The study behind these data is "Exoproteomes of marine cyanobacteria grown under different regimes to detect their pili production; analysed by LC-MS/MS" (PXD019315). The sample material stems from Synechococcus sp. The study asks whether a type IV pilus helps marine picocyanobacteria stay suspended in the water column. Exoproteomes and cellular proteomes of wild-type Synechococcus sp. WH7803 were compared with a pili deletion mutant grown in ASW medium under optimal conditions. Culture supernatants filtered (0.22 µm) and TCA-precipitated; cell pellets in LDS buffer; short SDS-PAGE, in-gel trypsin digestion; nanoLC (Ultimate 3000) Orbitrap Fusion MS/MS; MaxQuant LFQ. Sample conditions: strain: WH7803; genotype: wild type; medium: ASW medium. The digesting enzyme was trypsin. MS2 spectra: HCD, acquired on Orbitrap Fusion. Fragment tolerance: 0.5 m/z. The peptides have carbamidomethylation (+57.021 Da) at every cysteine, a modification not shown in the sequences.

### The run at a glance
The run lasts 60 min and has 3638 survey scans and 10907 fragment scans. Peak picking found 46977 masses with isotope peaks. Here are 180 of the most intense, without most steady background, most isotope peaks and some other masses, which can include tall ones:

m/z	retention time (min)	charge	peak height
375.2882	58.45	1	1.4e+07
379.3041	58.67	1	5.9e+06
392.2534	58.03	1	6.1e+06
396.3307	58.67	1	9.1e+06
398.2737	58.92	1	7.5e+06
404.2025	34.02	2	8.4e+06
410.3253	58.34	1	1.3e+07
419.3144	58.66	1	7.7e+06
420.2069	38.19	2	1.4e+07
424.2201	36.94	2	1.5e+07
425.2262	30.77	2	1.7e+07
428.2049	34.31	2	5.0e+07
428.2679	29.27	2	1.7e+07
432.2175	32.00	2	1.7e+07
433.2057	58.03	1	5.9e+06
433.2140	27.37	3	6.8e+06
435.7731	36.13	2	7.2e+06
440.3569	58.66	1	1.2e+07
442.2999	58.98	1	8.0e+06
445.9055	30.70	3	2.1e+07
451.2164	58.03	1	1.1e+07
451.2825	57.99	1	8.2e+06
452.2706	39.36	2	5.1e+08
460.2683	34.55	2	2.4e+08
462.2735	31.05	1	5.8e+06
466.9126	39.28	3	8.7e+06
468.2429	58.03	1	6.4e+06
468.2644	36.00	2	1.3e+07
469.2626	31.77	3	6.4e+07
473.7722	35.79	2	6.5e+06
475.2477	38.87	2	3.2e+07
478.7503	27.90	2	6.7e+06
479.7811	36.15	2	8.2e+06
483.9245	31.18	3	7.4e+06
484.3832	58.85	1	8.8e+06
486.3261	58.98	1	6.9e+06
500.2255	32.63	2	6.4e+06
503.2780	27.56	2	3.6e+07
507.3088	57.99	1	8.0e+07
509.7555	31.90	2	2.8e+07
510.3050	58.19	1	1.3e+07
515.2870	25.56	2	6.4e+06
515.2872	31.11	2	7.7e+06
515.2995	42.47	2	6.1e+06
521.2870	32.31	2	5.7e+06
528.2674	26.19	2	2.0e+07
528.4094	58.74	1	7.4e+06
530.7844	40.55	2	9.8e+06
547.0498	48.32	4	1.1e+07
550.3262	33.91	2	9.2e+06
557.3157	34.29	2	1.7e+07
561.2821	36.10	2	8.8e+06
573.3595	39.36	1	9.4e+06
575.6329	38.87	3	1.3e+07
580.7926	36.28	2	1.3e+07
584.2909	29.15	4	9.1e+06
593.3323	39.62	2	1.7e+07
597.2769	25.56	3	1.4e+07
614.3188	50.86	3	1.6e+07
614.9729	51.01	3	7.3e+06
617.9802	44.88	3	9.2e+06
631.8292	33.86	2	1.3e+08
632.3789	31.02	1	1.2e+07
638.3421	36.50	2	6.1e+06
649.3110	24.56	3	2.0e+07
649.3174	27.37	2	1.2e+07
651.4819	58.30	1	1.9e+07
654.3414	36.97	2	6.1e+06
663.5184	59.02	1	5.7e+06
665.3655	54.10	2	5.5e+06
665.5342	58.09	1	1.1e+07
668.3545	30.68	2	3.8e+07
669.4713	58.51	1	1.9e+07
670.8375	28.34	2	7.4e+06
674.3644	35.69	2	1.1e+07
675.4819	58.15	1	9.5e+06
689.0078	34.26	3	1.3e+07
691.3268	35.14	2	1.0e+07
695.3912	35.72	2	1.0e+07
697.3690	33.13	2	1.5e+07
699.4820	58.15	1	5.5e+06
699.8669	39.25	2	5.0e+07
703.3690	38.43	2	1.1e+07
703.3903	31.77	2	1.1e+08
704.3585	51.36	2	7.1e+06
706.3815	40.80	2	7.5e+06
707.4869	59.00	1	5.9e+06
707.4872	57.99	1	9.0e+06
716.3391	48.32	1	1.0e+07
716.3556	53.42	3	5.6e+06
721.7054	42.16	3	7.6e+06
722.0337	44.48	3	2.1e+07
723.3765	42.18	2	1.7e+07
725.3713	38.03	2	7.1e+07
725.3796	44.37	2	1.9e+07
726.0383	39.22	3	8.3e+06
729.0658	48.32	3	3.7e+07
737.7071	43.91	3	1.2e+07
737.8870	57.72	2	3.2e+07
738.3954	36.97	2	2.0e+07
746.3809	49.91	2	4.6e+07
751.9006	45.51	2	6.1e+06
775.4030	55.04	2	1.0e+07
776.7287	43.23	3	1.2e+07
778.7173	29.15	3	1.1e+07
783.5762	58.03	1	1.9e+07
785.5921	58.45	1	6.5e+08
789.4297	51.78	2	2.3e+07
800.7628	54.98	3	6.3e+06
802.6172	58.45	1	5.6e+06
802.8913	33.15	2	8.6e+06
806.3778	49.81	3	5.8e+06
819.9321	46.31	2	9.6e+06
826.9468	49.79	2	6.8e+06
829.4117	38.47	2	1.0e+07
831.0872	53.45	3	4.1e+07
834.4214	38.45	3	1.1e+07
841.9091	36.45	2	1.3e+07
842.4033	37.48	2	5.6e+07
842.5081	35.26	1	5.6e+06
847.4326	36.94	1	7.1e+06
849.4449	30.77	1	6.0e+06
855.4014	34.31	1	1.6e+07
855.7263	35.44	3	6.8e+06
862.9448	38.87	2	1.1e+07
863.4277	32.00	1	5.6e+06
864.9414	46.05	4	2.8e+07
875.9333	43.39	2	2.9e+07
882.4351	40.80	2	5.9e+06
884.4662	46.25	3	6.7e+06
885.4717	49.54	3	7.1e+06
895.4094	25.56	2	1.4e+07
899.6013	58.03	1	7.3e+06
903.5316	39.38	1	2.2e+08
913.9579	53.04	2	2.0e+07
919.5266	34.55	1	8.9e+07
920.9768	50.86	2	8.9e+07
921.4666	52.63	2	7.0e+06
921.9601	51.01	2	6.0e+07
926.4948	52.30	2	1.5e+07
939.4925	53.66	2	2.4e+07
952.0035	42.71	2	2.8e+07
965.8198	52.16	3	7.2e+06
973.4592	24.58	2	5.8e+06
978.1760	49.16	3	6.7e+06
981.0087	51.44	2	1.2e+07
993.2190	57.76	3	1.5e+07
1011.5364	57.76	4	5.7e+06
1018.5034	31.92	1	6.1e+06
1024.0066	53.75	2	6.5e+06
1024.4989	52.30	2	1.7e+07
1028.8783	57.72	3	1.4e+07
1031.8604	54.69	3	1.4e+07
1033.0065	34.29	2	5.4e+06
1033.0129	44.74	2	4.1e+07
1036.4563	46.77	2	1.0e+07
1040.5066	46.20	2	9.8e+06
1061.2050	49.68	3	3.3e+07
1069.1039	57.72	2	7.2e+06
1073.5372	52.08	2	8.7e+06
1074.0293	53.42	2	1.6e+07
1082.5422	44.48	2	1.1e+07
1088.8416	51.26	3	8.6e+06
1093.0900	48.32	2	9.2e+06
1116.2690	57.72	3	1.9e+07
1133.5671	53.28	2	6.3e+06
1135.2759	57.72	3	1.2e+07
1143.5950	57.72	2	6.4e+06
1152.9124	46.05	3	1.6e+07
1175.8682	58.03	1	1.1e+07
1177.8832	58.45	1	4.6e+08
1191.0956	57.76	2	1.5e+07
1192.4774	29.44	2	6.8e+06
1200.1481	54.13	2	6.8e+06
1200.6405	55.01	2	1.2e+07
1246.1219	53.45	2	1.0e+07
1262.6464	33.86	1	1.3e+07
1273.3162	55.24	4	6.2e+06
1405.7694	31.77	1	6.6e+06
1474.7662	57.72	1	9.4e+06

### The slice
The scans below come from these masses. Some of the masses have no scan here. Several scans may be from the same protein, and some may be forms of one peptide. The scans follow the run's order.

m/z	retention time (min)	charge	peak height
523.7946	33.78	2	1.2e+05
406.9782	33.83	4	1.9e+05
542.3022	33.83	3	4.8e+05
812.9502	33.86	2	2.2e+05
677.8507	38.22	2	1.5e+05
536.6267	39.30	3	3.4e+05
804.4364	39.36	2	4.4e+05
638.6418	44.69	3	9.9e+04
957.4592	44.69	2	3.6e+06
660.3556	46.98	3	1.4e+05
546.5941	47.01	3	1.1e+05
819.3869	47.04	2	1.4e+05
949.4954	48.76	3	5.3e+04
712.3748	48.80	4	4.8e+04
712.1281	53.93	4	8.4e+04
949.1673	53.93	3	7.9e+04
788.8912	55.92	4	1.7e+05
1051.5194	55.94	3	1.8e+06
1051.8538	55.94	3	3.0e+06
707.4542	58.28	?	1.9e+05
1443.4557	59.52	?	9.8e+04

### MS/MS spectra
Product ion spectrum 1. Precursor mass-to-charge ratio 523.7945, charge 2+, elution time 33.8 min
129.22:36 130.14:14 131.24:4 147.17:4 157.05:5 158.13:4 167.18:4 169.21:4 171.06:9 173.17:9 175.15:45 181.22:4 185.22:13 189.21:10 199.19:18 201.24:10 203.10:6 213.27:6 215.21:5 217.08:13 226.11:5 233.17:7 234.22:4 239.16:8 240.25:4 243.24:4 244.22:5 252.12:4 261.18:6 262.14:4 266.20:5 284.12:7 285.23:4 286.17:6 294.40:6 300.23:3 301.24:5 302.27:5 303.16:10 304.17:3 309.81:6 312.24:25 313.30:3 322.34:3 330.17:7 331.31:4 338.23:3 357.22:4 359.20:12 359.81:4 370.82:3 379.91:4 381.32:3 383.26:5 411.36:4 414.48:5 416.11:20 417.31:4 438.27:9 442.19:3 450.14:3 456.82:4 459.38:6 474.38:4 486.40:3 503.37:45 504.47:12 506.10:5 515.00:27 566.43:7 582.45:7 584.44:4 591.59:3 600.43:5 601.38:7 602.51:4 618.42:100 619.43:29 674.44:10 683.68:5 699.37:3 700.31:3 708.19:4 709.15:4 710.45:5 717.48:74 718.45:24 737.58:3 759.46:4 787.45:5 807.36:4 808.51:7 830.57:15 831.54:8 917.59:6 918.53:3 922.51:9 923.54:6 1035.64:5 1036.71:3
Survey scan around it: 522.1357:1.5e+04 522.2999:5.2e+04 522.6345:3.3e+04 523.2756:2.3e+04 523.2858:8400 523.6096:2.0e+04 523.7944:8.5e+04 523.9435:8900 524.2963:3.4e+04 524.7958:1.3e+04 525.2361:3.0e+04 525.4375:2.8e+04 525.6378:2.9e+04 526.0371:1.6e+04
Matched peaks:
mz,ion
175.15,y1
189.21,a2
199.19,b2-18
217.08,b2
303.16,y2
312.24,b3-18
330.17,b3
359.20,y6(2+)
503.37,y4
504.47,y4 M+1
515.00,precursor-18(2+)
600.43,y5-18
601.38,y5-17
602.51,y5-17 M+1
618.42,y5
619.43,y5 M+1
717.48,y6
718.45,y6 M+1
830.57,y7
831.54,y7 M+1
917.59,y8
918.53,y8 M+1
Best match: ESLVDSIKR, probability 0.99

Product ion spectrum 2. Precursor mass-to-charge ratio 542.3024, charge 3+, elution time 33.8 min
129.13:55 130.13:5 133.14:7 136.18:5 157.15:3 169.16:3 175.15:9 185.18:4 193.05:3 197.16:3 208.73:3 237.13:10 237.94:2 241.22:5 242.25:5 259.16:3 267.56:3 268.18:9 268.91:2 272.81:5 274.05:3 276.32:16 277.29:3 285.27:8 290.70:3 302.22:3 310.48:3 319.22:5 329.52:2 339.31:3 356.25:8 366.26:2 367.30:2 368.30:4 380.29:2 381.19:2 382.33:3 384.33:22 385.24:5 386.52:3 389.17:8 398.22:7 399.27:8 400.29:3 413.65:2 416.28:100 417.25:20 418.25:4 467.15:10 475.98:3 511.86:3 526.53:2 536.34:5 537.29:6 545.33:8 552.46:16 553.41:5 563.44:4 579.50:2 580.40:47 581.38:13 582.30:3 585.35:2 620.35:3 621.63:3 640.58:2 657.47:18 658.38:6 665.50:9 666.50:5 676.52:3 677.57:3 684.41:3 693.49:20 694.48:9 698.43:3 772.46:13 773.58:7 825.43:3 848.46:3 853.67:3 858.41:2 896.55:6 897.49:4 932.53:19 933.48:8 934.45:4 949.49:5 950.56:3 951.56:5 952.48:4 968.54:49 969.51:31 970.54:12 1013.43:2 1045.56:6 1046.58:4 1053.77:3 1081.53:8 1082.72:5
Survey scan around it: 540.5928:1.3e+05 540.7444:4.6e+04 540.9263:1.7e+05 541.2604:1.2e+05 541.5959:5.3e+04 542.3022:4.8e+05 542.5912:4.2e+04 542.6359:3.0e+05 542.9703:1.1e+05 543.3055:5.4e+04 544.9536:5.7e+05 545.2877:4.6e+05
Matched peaks:
mz,ion
157.15,y1-18
175.15,y1
268.18,b2-17
285.27,b2
302.22,y3-17
319.22,y3
356.25,a3
366.26,b3-18
367.30,b3-17
384.33,b3
385.24,b3 M+1
399.27,y4-17
400.29,y4-17 M+1
416.28,y4
417.25,y4 M+1
467.15,y8(2+)
552.46,a5
580.40,b5
581.38,b5 M+1
657.47,y6
658.38,y6 M+1
665.50,a6
693.49,b6
694.48,b6 M+1
772.46,y7
773.58,y7 M+1
932.53,y8
933.48,y8 M+1
968.54,b8
969.51,b8 M+1
1045.56,y9
1046.58,y9 M+1
Best match: QRVPVICDLKPSGR, probability 0.98

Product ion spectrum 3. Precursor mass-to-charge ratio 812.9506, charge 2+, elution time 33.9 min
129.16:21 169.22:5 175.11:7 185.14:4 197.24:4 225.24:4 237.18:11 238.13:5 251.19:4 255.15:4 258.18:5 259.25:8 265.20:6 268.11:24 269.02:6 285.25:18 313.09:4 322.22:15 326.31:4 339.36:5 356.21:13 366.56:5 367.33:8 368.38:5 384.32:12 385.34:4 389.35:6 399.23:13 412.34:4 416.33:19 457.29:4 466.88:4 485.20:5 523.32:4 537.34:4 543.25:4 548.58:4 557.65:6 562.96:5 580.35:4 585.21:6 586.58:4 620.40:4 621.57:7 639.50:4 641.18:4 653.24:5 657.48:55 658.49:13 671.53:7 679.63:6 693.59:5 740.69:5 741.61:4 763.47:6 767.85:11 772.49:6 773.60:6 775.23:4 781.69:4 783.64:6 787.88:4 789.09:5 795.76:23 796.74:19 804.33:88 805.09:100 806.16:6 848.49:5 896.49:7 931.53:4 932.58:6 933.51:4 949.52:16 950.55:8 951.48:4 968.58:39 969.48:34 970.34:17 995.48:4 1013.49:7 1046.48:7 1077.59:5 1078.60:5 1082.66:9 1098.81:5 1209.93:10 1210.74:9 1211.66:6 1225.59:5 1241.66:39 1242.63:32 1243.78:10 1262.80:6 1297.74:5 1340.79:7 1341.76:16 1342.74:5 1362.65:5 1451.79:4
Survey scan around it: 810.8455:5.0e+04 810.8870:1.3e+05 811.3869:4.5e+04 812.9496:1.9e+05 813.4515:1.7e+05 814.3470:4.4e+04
The same neutral mass as scan 2, in a different charge state and at about the same time. Shared peaks include that scan's b6, b8, y1, y4, y6, y7, y8 and y8(2+).
Matched peaks:
mz,ion
175.11,y1
268.11,b2-17
285.25,b2
356.21,a3
367.33,b3-17
384.32,b3
385.34,b3 M+1
399.23,y4-17
416.33,y4
466.88,y8(2+)
523.32,y9(2+)
580.35,b5
639.50,y6-18
657.48,y6
658.49,y6 M+1
693.59,b6
772.49,y7
804.33,precursor-18(2+)
932.58,y8
933.51,y8 M+1
968.58,b8
1209.93,b10
1210.74,b10 M+1
1241.66,y11
1242.63,y11 M+1
1340.79,y12
Best match: QRVPVICDLKPSGR, probability 0.98

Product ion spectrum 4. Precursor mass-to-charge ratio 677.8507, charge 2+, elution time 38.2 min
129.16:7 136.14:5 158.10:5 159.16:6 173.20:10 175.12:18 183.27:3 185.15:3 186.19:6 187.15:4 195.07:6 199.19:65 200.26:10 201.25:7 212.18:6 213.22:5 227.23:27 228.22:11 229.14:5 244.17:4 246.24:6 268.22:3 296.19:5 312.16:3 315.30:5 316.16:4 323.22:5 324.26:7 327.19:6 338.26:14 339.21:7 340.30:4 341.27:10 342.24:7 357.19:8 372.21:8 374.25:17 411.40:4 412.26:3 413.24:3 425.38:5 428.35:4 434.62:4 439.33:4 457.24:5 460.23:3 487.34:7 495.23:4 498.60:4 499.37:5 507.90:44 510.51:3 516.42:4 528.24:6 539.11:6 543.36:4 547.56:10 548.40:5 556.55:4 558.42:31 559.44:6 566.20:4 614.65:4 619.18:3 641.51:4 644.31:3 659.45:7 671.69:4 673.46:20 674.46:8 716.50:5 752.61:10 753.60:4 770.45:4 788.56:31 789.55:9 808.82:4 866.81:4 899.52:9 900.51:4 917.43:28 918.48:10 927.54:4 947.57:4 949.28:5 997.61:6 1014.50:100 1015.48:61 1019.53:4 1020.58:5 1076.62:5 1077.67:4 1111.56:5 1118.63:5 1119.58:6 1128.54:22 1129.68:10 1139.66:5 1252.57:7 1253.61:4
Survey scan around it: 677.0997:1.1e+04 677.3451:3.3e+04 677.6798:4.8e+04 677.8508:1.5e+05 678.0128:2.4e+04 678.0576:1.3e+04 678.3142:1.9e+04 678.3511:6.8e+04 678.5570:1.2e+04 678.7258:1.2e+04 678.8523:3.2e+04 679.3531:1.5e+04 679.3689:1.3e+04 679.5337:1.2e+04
Matched peaks:
mz,ion
158.10,y1-17
175.12,y1
199.19,a2
227.23,b2
246.24,y2
323.22,b3-18
324.26,b3-17
341.27,b3
357.19,y3-17
374.25,y3
487.34,y4
507.90,y9(2+)
558.42,y5
559.44,y5 M+1
673.46,y6
674.46,y6 M+1
770.45,y7-18
788.56,y7
789.55,y7 M+1
899.52,y8-18
917.43,y8
918.48,y8 M+1
1014.50,y9
1015.48,y9 M+1
1111.56,y10-17
1128.54,y10
1129.68,y10 M+1
Best match: LLNPEDDAIQAR, probability 0.99

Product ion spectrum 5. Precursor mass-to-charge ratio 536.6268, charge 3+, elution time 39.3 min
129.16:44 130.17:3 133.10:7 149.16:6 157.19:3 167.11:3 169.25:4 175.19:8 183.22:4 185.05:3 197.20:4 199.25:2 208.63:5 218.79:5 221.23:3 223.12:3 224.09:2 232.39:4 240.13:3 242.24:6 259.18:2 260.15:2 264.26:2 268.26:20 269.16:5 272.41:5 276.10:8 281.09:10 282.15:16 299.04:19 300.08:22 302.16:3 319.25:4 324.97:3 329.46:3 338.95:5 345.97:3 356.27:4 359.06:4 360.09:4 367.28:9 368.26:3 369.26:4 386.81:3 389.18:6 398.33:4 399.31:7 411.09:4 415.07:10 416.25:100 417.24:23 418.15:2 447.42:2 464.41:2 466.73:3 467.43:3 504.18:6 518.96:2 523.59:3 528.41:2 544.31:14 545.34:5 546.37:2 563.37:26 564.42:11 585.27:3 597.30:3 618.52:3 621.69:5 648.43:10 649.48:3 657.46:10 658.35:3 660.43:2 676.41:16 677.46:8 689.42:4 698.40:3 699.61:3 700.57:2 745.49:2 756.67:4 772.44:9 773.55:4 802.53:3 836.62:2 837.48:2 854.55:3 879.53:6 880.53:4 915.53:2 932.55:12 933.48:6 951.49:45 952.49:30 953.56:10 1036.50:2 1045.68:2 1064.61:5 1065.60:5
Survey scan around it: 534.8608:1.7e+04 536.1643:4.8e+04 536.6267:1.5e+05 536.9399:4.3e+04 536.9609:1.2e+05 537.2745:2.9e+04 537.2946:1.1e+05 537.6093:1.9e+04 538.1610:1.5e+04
Relative to scan 2, this peptide measures about 17.03 Da lighter. Recurring here: that scan's y1, y3, y4, y6, y7, y8 and y9. Shifted by that mass: scan 2's b2 to 268.26, b3 to 367.28, b5 to 563.37, b6 to 676.41, b8 to 951.49.
Matched peaks:
mz,ion
157.19,y1-18
175.19,y1
268.26,b2
282.15,b5(2+)
319.25,y3
367.28,b3
368.26,b3 M+1
416.25,y4
417.24,y4 M+1
544.31,y5
563.37,b5
564.42,b5 M+1
648.43,a6
657.46,y6
676.41,b6
677.46,b6 M+1
772.44,y7
773.55,y7 M+1
932.55,y8
951.49,b8
952.49,b8 M+1
1045.68,y9
1064.61,b9
Best match: [-17.0265]-QRVPVICDLKPSGR, probability 0.99

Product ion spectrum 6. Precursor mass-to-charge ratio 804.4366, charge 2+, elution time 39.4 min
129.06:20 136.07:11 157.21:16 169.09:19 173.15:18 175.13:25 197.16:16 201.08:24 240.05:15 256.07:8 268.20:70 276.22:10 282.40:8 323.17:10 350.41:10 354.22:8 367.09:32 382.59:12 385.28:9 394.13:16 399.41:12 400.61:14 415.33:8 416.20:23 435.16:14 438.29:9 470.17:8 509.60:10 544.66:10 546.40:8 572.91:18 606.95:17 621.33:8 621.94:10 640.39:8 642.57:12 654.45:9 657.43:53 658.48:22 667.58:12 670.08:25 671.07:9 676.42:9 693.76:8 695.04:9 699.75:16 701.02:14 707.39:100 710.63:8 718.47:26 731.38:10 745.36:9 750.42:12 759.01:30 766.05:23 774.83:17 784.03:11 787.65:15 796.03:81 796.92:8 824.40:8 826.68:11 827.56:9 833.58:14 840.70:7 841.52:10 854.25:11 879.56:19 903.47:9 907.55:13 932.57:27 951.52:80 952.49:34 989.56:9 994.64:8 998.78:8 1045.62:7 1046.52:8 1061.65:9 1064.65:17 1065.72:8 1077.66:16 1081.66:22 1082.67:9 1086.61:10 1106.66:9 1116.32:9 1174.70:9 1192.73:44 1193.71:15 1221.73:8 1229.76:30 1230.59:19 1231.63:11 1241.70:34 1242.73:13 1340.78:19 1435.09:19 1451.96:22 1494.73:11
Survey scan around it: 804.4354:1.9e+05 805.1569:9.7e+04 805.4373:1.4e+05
The same neutral mass as scan 5, in a different charge state and at about the same time. Recurring here: that scan's b6, b8, b9, y1, y4, y6, y8 and y9.
Matched peaks:
mz,ion
157.21,y1-18
175.13,y1
268.20,b2
367.09,b3
416.20,y4
546.40,b5-17
572.91,y10(2+)
621.33,y11(2+)
640.39,y6-17
657.43,y6
676.42,b6
932.57,y8
951.52,b8
952.49,b8 M+1
1045.62,y9
1046.52,b9-18
1064.65,b9
1065.72,b9 M+1
1174.70,b10-18
1192.73,b10
1193.71,b10 M+1
1241.70,y11
1242.73,y11 M+1
1340.78,y12
Best match: [-17.0265]-QRVPVICDLKPSGR, probability 0.99

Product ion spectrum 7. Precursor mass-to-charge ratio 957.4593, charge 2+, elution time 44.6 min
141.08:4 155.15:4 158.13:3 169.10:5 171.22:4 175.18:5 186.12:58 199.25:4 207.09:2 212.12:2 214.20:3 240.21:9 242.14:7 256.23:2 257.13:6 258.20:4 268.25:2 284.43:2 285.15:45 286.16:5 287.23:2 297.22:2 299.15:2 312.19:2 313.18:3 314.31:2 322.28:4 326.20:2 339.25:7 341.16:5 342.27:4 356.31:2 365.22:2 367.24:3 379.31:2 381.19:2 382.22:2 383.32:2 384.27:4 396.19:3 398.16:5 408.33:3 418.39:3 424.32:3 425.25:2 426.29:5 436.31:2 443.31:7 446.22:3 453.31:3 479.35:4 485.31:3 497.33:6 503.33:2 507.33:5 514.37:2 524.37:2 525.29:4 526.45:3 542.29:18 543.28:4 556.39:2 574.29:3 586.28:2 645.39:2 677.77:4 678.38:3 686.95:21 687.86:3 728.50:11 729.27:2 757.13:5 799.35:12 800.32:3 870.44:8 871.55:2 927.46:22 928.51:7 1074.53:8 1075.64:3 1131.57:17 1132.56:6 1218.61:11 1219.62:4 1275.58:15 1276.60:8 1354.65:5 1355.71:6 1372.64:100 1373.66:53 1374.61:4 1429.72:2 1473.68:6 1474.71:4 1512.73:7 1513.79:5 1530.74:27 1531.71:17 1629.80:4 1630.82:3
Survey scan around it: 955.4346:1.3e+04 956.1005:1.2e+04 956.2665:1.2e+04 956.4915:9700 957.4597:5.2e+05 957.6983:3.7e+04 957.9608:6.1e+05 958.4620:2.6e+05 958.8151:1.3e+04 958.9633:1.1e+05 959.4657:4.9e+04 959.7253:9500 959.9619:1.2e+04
Matched peaks:
mz,ion
169.10,b2-17
175.18,y1
186.12,b2
257.13,a3
268.25,b3-17
285.15,b3
322.28,y2
356.31,a4
367.24,b4-17
384.27,b4
424.32,b5-17
485.31,y3
514.37,a6
542.29,y4 or b6
678.38,b8-18
686.95,y14(2+)
728.50,y6 or y15-18(2+)
799.35,y7
800.32,y7 M+1
870.44,y8
871.55,y8 M+1
927.46,y9
928.51,y9 M+1
1074.53,y10
1075.64,y10 M+1
1131.57,y11
1132.56,y11 M+1
1218.61,y12
1219.62,y12 M+1
1275.58,y13
1276.60,y13 M+1
1372.64,y14
1373.66,y14 M+1
1429.72,b17
1473.68,y15
1474.71,y15 M+1
1512.73,y16-18
1530.74,y16
1531.71,y16 M+1
1629.80,y17
1630.82,y17 M+1
Best match: ANVVGTPGSGFGAAGEGYFR, probability 0.99
Source protein: LL-diaminopimelate aminotransferase (dapL, A0A2P7EI13, Synechococcus lacustris)

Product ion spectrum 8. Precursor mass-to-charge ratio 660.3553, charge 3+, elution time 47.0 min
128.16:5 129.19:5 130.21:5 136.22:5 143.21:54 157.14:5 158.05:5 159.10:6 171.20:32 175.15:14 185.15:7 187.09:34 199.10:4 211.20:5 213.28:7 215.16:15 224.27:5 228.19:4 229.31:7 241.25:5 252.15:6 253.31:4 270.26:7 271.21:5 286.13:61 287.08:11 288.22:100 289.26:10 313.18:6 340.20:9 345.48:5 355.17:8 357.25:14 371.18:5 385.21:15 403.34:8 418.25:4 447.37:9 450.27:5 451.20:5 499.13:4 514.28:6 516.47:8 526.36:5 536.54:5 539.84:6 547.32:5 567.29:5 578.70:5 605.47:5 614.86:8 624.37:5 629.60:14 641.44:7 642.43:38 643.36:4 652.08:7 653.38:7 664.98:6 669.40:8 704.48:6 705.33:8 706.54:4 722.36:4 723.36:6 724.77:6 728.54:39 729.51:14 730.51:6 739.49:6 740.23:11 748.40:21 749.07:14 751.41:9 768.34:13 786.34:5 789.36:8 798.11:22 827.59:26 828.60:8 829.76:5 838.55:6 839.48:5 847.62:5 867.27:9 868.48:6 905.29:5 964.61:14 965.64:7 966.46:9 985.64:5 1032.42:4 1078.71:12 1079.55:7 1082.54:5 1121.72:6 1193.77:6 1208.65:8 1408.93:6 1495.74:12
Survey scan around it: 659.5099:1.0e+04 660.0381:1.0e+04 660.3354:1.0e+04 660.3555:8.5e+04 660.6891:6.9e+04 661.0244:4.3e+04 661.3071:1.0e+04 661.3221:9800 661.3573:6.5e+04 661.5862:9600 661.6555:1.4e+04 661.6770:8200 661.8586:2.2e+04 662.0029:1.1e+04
Matched peaks:
mz,ion
143.21,a2
157.14,y1-18
171.20,b2
175.15,y1
270.26,y2-18
286.13,b3
288.22,y2
357.25,a4
385.21,b4 or y3-18
403.34,y3
516.47,y4
539.84,y9(2+)
629.60,y5
705.33,y13(2+)
728.54,y6
729.51,y6 M+1
748.40,y14(2+)
768.34,b9-18
786.34,b9
798.11,y15(2+)
827.59,y7
828.60,y7 M+1
847.62,y16(2+)
964.61,y8
965.64,y8 M+1
1078.71,y9
1079.55,y9 M+1
1193.77,y10
1408.93,y13
1495.74,y14
Best match: GIDVVSGGTDNHVVLLDLR, probability 0.99

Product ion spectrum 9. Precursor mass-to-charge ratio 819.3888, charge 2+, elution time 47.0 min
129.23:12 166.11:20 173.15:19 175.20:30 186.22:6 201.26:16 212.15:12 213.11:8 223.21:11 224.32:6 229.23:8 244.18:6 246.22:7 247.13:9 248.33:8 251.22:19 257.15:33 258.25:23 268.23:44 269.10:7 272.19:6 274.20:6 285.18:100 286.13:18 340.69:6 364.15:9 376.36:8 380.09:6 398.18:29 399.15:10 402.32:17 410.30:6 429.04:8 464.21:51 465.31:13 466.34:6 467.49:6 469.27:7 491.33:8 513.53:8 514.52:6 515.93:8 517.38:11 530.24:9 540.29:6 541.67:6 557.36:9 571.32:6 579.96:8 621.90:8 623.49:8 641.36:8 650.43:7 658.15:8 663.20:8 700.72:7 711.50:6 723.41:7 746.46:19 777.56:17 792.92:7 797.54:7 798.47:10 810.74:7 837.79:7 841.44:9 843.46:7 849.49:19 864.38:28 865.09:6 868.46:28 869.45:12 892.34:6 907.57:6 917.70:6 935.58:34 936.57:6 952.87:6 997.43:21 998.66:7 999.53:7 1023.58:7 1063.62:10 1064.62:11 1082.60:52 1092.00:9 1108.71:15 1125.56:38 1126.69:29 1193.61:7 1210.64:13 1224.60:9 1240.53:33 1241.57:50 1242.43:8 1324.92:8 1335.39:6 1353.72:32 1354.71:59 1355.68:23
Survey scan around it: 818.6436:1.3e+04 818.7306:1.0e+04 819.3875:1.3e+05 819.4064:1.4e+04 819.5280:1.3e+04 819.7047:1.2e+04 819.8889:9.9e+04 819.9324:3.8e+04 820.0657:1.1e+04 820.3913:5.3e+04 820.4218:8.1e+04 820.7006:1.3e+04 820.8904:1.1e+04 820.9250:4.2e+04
Matched peaks:
mz,ion
175.20,y1
229.23,y2-17
246.22,y2
257.15,a2
285.18,b2
380.09,b3-18
398.18,b3
399.15,b3 M+1
464.21,y4
465.31,y4 M+1
530.24,b9(2+)
623.49,b11(2+) or b5-18
641.36,b5
650.43,y6
797.54,y7
841.44,b7
868.46,y8
869.45,y8 M+1
997.43,y9
1125.56,y10
1126.69,y10 M+1
1240.53,y11
1353.72,y12
Best match: FHLDQEAFADAFAR, probability 0.99

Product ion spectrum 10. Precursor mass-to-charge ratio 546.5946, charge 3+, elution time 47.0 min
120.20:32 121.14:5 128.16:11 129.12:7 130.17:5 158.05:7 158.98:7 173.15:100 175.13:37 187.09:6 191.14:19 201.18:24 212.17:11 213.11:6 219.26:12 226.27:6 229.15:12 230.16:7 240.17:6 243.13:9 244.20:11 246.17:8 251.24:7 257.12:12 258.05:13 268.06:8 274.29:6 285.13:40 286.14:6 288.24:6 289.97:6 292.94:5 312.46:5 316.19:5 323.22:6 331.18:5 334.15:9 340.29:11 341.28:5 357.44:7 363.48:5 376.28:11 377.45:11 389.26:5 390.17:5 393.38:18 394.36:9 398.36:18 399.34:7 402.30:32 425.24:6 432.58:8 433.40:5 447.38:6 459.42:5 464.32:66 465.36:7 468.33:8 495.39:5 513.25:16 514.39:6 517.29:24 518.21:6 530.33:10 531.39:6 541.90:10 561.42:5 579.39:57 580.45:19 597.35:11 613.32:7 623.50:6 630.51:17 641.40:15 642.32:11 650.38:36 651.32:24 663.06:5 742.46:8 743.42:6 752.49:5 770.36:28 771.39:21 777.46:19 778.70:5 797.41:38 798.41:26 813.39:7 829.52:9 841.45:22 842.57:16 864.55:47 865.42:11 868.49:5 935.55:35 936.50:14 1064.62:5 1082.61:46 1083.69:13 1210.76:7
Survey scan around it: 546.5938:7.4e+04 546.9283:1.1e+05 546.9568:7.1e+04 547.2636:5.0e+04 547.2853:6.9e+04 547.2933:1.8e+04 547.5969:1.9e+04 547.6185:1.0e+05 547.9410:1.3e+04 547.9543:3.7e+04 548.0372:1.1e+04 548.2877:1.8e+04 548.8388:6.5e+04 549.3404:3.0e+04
Same neutral mass as scan 9, in a different charge state and at about the same time. Shared peaks include scan 9's b7, b9(2+), y1, y2, y4, y6, y7 and y8.
Matched peaks:
mz,ion
120.20,immonium F
175.13,y1
229.15,y2-17
246.17,y2
257.12,a2 or b4(2+)
285.13,b2
376.28,y3-17
393.38,y3
398.36,b3
447.38,y4-17
464.32,y4
465.36,y4 M+1
513.25,b4
514.39,b4 M+1
530.33,b9(2+)
561.42,y5-18
579.39,y5
580.45,y5 M+1
613.32,a5
641.40,b5
650.38,y6
752.49,b6-18
770.36,b6
797.41,y7
841.45,b7
868.49,y8
Best match: FHLDQEAFADAFAR, probability 0.99

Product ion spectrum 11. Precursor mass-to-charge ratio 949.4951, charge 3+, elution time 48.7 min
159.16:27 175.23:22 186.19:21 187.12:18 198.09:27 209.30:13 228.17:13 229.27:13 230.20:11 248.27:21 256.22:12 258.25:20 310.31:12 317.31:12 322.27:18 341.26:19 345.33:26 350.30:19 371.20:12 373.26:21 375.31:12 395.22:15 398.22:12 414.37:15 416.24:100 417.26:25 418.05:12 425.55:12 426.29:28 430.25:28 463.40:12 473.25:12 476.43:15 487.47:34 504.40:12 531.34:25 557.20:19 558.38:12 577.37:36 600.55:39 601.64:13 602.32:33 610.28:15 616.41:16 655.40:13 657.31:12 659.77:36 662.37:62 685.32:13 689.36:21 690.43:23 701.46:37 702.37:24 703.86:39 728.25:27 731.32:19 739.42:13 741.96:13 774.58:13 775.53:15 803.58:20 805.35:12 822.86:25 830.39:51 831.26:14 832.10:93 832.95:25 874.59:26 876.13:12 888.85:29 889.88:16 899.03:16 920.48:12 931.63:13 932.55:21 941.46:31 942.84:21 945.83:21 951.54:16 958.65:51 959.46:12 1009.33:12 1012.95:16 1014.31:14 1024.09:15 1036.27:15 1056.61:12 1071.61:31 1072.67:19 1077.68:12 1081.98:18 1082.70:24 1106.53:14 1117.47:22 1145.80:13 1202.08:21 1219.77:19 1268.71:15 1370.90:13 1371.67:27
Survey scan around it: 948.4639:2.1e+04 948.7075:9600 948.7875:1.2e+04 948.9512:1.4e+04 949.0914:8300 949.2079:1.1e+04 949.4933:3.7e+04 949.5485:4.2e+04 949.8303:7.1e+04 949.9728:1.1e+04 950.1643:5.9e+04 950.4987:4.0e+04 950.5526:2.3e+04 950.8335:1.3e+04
Matched peaks:
mz,ion
159.16,b2
175.23,y1
198.09,b3-18
228.17,y2-18
345.33,y3 or b4
416.24,y4
417.26,y4 M+1
426.29,b5-18
531.34,y5
602.32,y6
685.32,b8
701.46,y7
703.86,b14(2+)
774.58,b16(2+)
830.39,y8
831.26,y8 M+1
832.10,b17(2+)
888.85,b18(2+)
958.65,y9
959.46,y9 M+1
1009.33,b20(2+)
1071.61,y10
1072.67,y10 M+1
1081.98,y20(2+)
1117.47,y21(2+)
1145.80,y22(2+)
1268.71,b13
1370.90,y13
Best match: GTGEVLGAHIYGLHAADLIQEVAN[+0.9840]AVAR, probability 0.95
Source protein: Dihydrolipoyl dehydrogenase (lpdA, A0A2P7EGE0, Synechococcus lacustris)

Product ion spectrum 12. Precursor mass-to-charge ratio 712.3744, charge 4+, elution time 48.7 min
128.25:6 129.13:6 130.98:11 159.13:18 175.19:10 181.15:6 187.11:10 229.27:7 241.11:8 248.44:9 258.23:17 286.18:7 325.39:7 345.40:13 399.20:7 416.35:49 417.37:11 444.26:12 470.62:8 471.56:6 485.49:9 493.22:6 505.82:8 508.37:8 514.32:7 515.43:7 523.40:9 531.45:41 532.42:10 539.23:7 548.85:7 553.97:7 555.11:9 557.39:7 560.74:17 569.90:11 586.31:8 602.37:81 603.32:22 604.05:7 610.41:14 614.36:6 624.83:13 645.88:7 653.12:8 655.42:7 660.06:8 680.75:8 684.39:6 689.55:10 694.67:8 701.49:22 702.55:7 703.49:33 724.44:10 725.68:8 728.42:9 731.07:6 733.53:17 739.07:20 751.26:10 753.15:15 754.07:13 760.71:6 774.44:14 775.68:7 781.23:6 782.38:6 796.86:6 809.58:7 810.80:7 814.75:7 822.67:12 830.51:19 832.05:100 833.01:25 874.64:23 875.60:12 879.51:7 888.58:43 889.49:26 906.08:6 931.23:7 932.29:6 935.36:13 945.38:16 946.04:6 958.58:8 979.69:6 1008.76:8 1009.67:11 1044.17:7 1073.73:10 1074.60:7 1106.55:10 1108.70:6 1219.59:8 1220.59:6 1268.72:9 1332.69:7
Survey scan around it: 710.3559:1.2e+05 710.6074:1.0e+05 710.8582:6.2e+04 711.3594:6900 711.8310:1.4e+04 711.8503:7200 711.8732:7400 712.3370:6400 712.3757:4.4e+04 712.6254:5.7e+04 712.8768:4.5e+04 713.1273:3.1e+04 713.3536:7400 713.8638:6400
The same neutral mass as scan 11, at another charge and at about the same time. Recurring here: scan 11's b18(2+), y1, y4, y5, y6, y7, y8 and y9.
Matched peaks:
mz,ion
159.13,b2
175.19,y1
229.27,y2-17
345.40,y3
416.35,y4
417.37,y4 M+1
444.26,b5
514.32,y5-17
531.45,y5
532.42,y5 M+1
555.11,b17(3+)
557.39,b6
602.37,y6
603.32,y6 M+1
614.36,b7
694.67,b14-18(2+)
701.49,y7
702.55,y7 M+1
703.49,b14(2+)
739.07,b15(2+)
774.44,b16(2+)
830.51,y8
832.05,b17(2+)
879.51,b18-18(2+)
888.58,b18(2+)
945.38,b19(2+)
958.58,y9
1073.73,b21(2+)
1268.72,b13
Best match: GTGEVLGAHIYGLHAADLIQEVAN[+0.9840]AVAR, probability 0.98
Source protein: Dihydrolipoyl dehydrogenase (lpdA, A0A2P7EGE0, Synechococcus lacustris)

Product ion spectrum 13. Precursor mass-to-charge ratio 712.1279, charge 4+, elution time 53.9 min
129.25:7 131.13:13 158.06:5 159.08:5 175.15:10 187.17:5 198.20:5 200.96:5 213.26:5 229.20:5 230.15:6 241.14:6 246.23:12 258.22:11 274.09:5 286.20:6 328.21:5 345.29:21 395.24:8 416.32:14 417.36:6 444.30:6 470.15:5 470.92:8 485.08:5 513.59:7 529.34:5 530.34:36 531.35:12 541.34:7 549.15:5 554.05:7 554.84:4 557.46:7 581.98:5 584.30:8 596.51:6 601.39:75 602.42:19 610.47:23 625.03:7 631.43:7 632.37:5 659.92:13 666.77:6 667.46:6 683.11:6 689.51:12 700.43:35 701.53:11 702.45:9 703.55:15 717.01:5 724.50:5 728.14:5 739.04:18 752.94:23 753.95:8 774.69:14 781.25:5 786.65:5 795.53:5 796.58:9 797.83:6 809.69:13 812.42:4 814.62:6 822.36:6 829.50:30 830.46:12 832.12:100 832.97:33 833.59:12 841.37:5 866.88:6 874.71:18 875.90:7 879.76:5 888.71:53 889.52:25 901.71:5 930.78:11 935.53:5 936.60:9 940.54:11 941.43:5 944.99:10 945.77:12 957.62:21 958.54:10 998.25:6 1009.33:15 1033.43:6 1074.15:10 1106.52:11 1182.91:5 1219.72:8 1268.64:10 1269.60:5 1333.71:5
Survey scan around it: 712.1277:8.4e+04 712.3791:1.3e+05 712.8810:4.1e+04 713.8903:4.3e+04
Compared with scan 11, the neutral mass is about 0.98 Da lighter. Shared peaks include scan 11's b13, b14(2+), b16(2+), b17(2+), b18(2+), b20(2+), y1 and y4.
Matched peaks:
mz,ion
131.13,a2
159.08,b2
175.15,y1
198.20,b3-18
229.20,y2-17
246.23,y2
345.29,y3
416.32,y4
444.30,b5
529.34,a6
530.34,y5
531.35,y5 M+1
557.46,b6
601.39,y6
602.42,y6 M+1
700.43,y7
701.53,y7 M+1
703.55,b14(2+)
739.04,b15(2+)
774.69,b16(2+)
829.50,y8
830.46,y8 M+1
832.12,b17(2+)
874.71,y17(2+)
888.71,b18(2+)
935.53,b10
940.54,y9-17
941.43,y9-17 M+1
944.99,b19(2+)
957.62,y9
958.54,y9 M+1
1009.33,b20(2+)
1268.64,b13
1269.60,b13 M+1
Best match: GTGEVLGAHIYGLHAADLIQEVANAVAR, probability 0.99
Source protein: Dihydrolipoyl dehydrogenase (lpdA, A0A2P7EGE0, Synechococcus lacustris)

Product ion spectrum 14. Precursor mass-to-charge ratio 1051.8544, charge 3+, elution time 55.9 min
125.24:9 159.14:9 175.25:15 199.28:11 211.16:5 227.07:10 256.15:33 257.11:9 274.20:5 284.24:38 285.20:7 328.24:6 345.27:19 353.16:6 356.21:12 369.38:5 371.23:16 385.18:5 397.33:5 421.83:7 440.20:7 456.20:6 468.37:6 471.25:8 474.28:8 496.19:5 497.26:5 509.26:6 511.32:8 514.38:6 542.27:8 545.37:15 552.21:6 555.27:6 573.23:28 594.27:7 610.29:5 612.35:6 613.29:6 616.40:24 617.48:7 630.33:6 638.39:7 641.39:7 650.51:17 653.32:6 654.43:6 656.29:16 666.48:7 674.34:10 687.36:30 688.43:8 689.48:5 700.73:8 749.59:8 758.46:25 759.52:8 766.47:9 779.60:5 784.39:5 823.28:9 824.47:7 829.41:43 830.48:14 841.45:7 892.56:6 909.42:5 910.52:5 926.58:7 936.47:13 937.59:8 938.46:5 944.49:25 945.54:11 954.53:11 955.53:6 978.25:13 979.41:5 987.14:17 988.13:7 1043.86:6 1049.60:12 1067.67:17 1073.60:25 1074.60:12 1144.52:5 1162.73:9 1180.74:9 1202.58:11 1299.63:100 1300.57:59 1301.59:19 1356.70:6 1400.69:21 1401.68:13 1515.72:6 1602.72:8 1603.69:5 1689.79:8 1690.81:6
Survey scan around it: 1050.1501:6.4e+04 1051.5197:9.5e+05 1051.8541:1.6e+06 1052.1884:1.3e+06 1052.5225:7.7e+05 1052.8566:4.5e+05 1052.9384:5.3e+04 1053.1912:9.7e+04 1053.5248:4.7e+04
Matched peaks:
mz,ion
159.14,immonium W
175.25,y1
256.15,y2-18
274.20,y2
345.27,y3
474.28,y4
496.19,b6-17
542.27,a7
545.37,y5
552.21,b7-18
616.40,y6
617.48,y6 M+1
650.51,y13(2+)
653.32,b8-18
687.36,y7
688.43,y7 M+1
758.46,y8
759.52,y8 M+1
766.47,b9-18
784.39,b9
829.41,y9
830.48,y9 M+1
841.45,b10
936.47,b11-18
937.59,b11-18 M+1
944.49,y10
945.54,y10 M+1
954.53,b11
955.53,b11 M+1
987.14,y19(2+)
1049.60,b12-18
1067.67,b12
1073.60,y11
1074.60,y11 M+1
1162.73,b13-18 or b23(2+)
1180.74,b13
1202.58,y12
1299.63,y13
1300.57,y13 M+1
1400.69,y14
1401.68,y14 M+1
1515.72,y15
1602.72,y16
1603.69,y16 M+1
1689.79,y17
1690.81,y17 M+1
Best match: AAQGQGGTLGLLLPWSSDTPEEDAAAAAEAVR as its M+1 isotope, probability 0.99

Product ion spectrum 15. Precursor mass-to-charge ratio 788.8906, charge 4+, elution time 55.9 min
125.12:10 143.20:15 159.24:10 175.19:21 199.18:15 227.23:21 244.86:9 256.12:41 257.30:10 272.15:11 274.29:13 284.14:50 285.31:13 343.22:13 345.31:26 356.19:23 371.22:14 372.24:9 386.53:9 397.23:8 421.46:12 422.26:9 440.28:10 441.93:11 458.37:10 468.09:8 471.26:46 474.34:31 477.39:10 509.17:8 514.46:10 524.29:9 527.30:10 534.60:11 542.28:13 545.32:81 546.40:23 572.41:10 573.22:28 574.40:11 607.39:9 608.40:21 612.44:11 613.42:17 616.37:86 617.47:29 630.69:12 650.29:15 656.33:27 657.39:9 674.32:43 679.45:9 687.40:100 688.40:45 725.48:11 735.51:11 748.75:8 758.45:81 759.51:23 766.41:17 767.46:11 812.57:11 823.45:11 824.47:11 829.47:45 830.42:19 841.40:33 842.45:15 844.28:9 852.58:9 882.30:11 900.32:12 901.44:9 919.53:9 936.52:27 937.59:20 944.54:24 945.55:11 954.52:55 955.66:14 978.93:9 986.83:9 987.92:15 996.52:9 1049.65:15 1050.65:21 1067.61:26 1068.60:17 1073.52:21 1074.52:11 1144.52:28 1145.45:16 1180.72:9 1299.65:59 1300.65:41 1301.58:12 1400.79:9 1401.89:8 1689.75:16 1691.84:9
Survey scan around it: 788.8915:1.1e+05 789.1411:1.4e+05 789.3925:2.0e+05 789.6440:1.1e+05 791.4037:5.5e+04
Matched peaks:
mz,ion
125.12,b2-18
143.20,b2
159.24,immonium W
175.19,y1
256.12,y2-18
274.29,y2
345.31,y3
474.34,y4
527.30,y5-18
542.28,a7
545.32,y5
546.40,y5 M+1
616.37,y6
617.47,y6 M+1
687.40,y7
688.40,y7 M+1
758.45,y8
759.51,y8 M+1
766.41,b9-18
767.46,b9-18 M+1
823.45,b10-18
829.47,y9
830.42,y9 M+1
841.40,b10
842.45,b10 M+1
936.52,b11-18
937.59,b11-18 M+1
944.54,y10
945.55,y10 M+1
954.52,b11
955.66,b11 M+1
1049.65,b12-18
1067.61,b12
1068.60,b12 M+1
1073.52,y11
1074.52,y11 M+1
1180.72,b13
1299.65,y13
1300.65,y13 M+1
1400.79,y14
1401.89,y14 M+1
1689.75,y17
Best match: AAQGQGGTLGLLLPWSSDTPEEDAAAAAEAVR, probability 0.99

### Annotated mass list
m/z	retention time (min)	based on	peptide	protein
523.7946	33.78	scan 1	ESLVDSIKR	-
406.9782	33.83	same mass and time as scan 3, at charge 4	QRVPVICDLKPSGR	-
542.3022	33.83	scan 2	QRVPVICDLKPSGR	-
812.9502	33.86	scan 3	QRVPVICDLKPSGR	-
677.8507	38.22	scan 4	LLNPEDDAIQAR	-
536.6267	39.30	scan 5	[-17.0265]-QRVPVICDLKPSGR	-
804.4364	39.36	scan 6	[-17.0265]-QRVPVICDLKPSGR	-
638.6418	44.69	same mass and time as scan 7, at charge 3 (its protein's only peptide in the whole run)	ANVVGTPGSGFGAAGEGYFR	dapL (rests on one peptide)
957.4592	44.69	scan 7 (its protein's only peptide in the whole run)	ANVVGTPGSGFGAAGEGYFR	dapL (rests on one peptide)
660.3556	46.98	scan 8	GIDVVSGGTDNHVVLLDLR	-
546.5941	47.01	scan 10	FHLDQEAFADAFAR	-
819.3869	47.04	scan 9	FHLDQEAFADAFAR	-
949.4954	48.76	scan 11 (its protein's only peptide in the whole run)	GTGEVLGAHIYGLHAADLIQEVAN[+0.9840]AVAR	lpdA (rests on one peptide)
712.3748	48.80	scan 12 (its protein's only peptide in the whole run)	GTGEVLGAHIYGLHAADLIQEVAN[+0.9840]AVAR	lpdA (rests on one peptide)
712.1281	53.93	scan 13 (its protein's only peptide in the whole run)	GTGEVLGAHIYGLHAADLIQEVANAVAR	lpdA (rests on one peptide)
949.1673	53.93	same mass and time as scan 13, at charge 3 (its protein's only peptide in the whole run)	GTGEVLGAHIYGLHAADLIQEVANAVAR	lpdA (rests on one peptide)
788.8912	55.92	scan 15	AAQGQGGTLGLLLPWSSDTPEEDAAAAAEAVR	-
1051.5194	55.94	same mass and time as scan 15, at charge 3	AAQGQGGTLGLLLPWSSDTPEEDAAAAAEAVR	-
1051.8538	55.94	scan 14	AAQGQGGTLGLLLPWSSDTPEEDAAAAAEAVR as its M+1 isotope	-
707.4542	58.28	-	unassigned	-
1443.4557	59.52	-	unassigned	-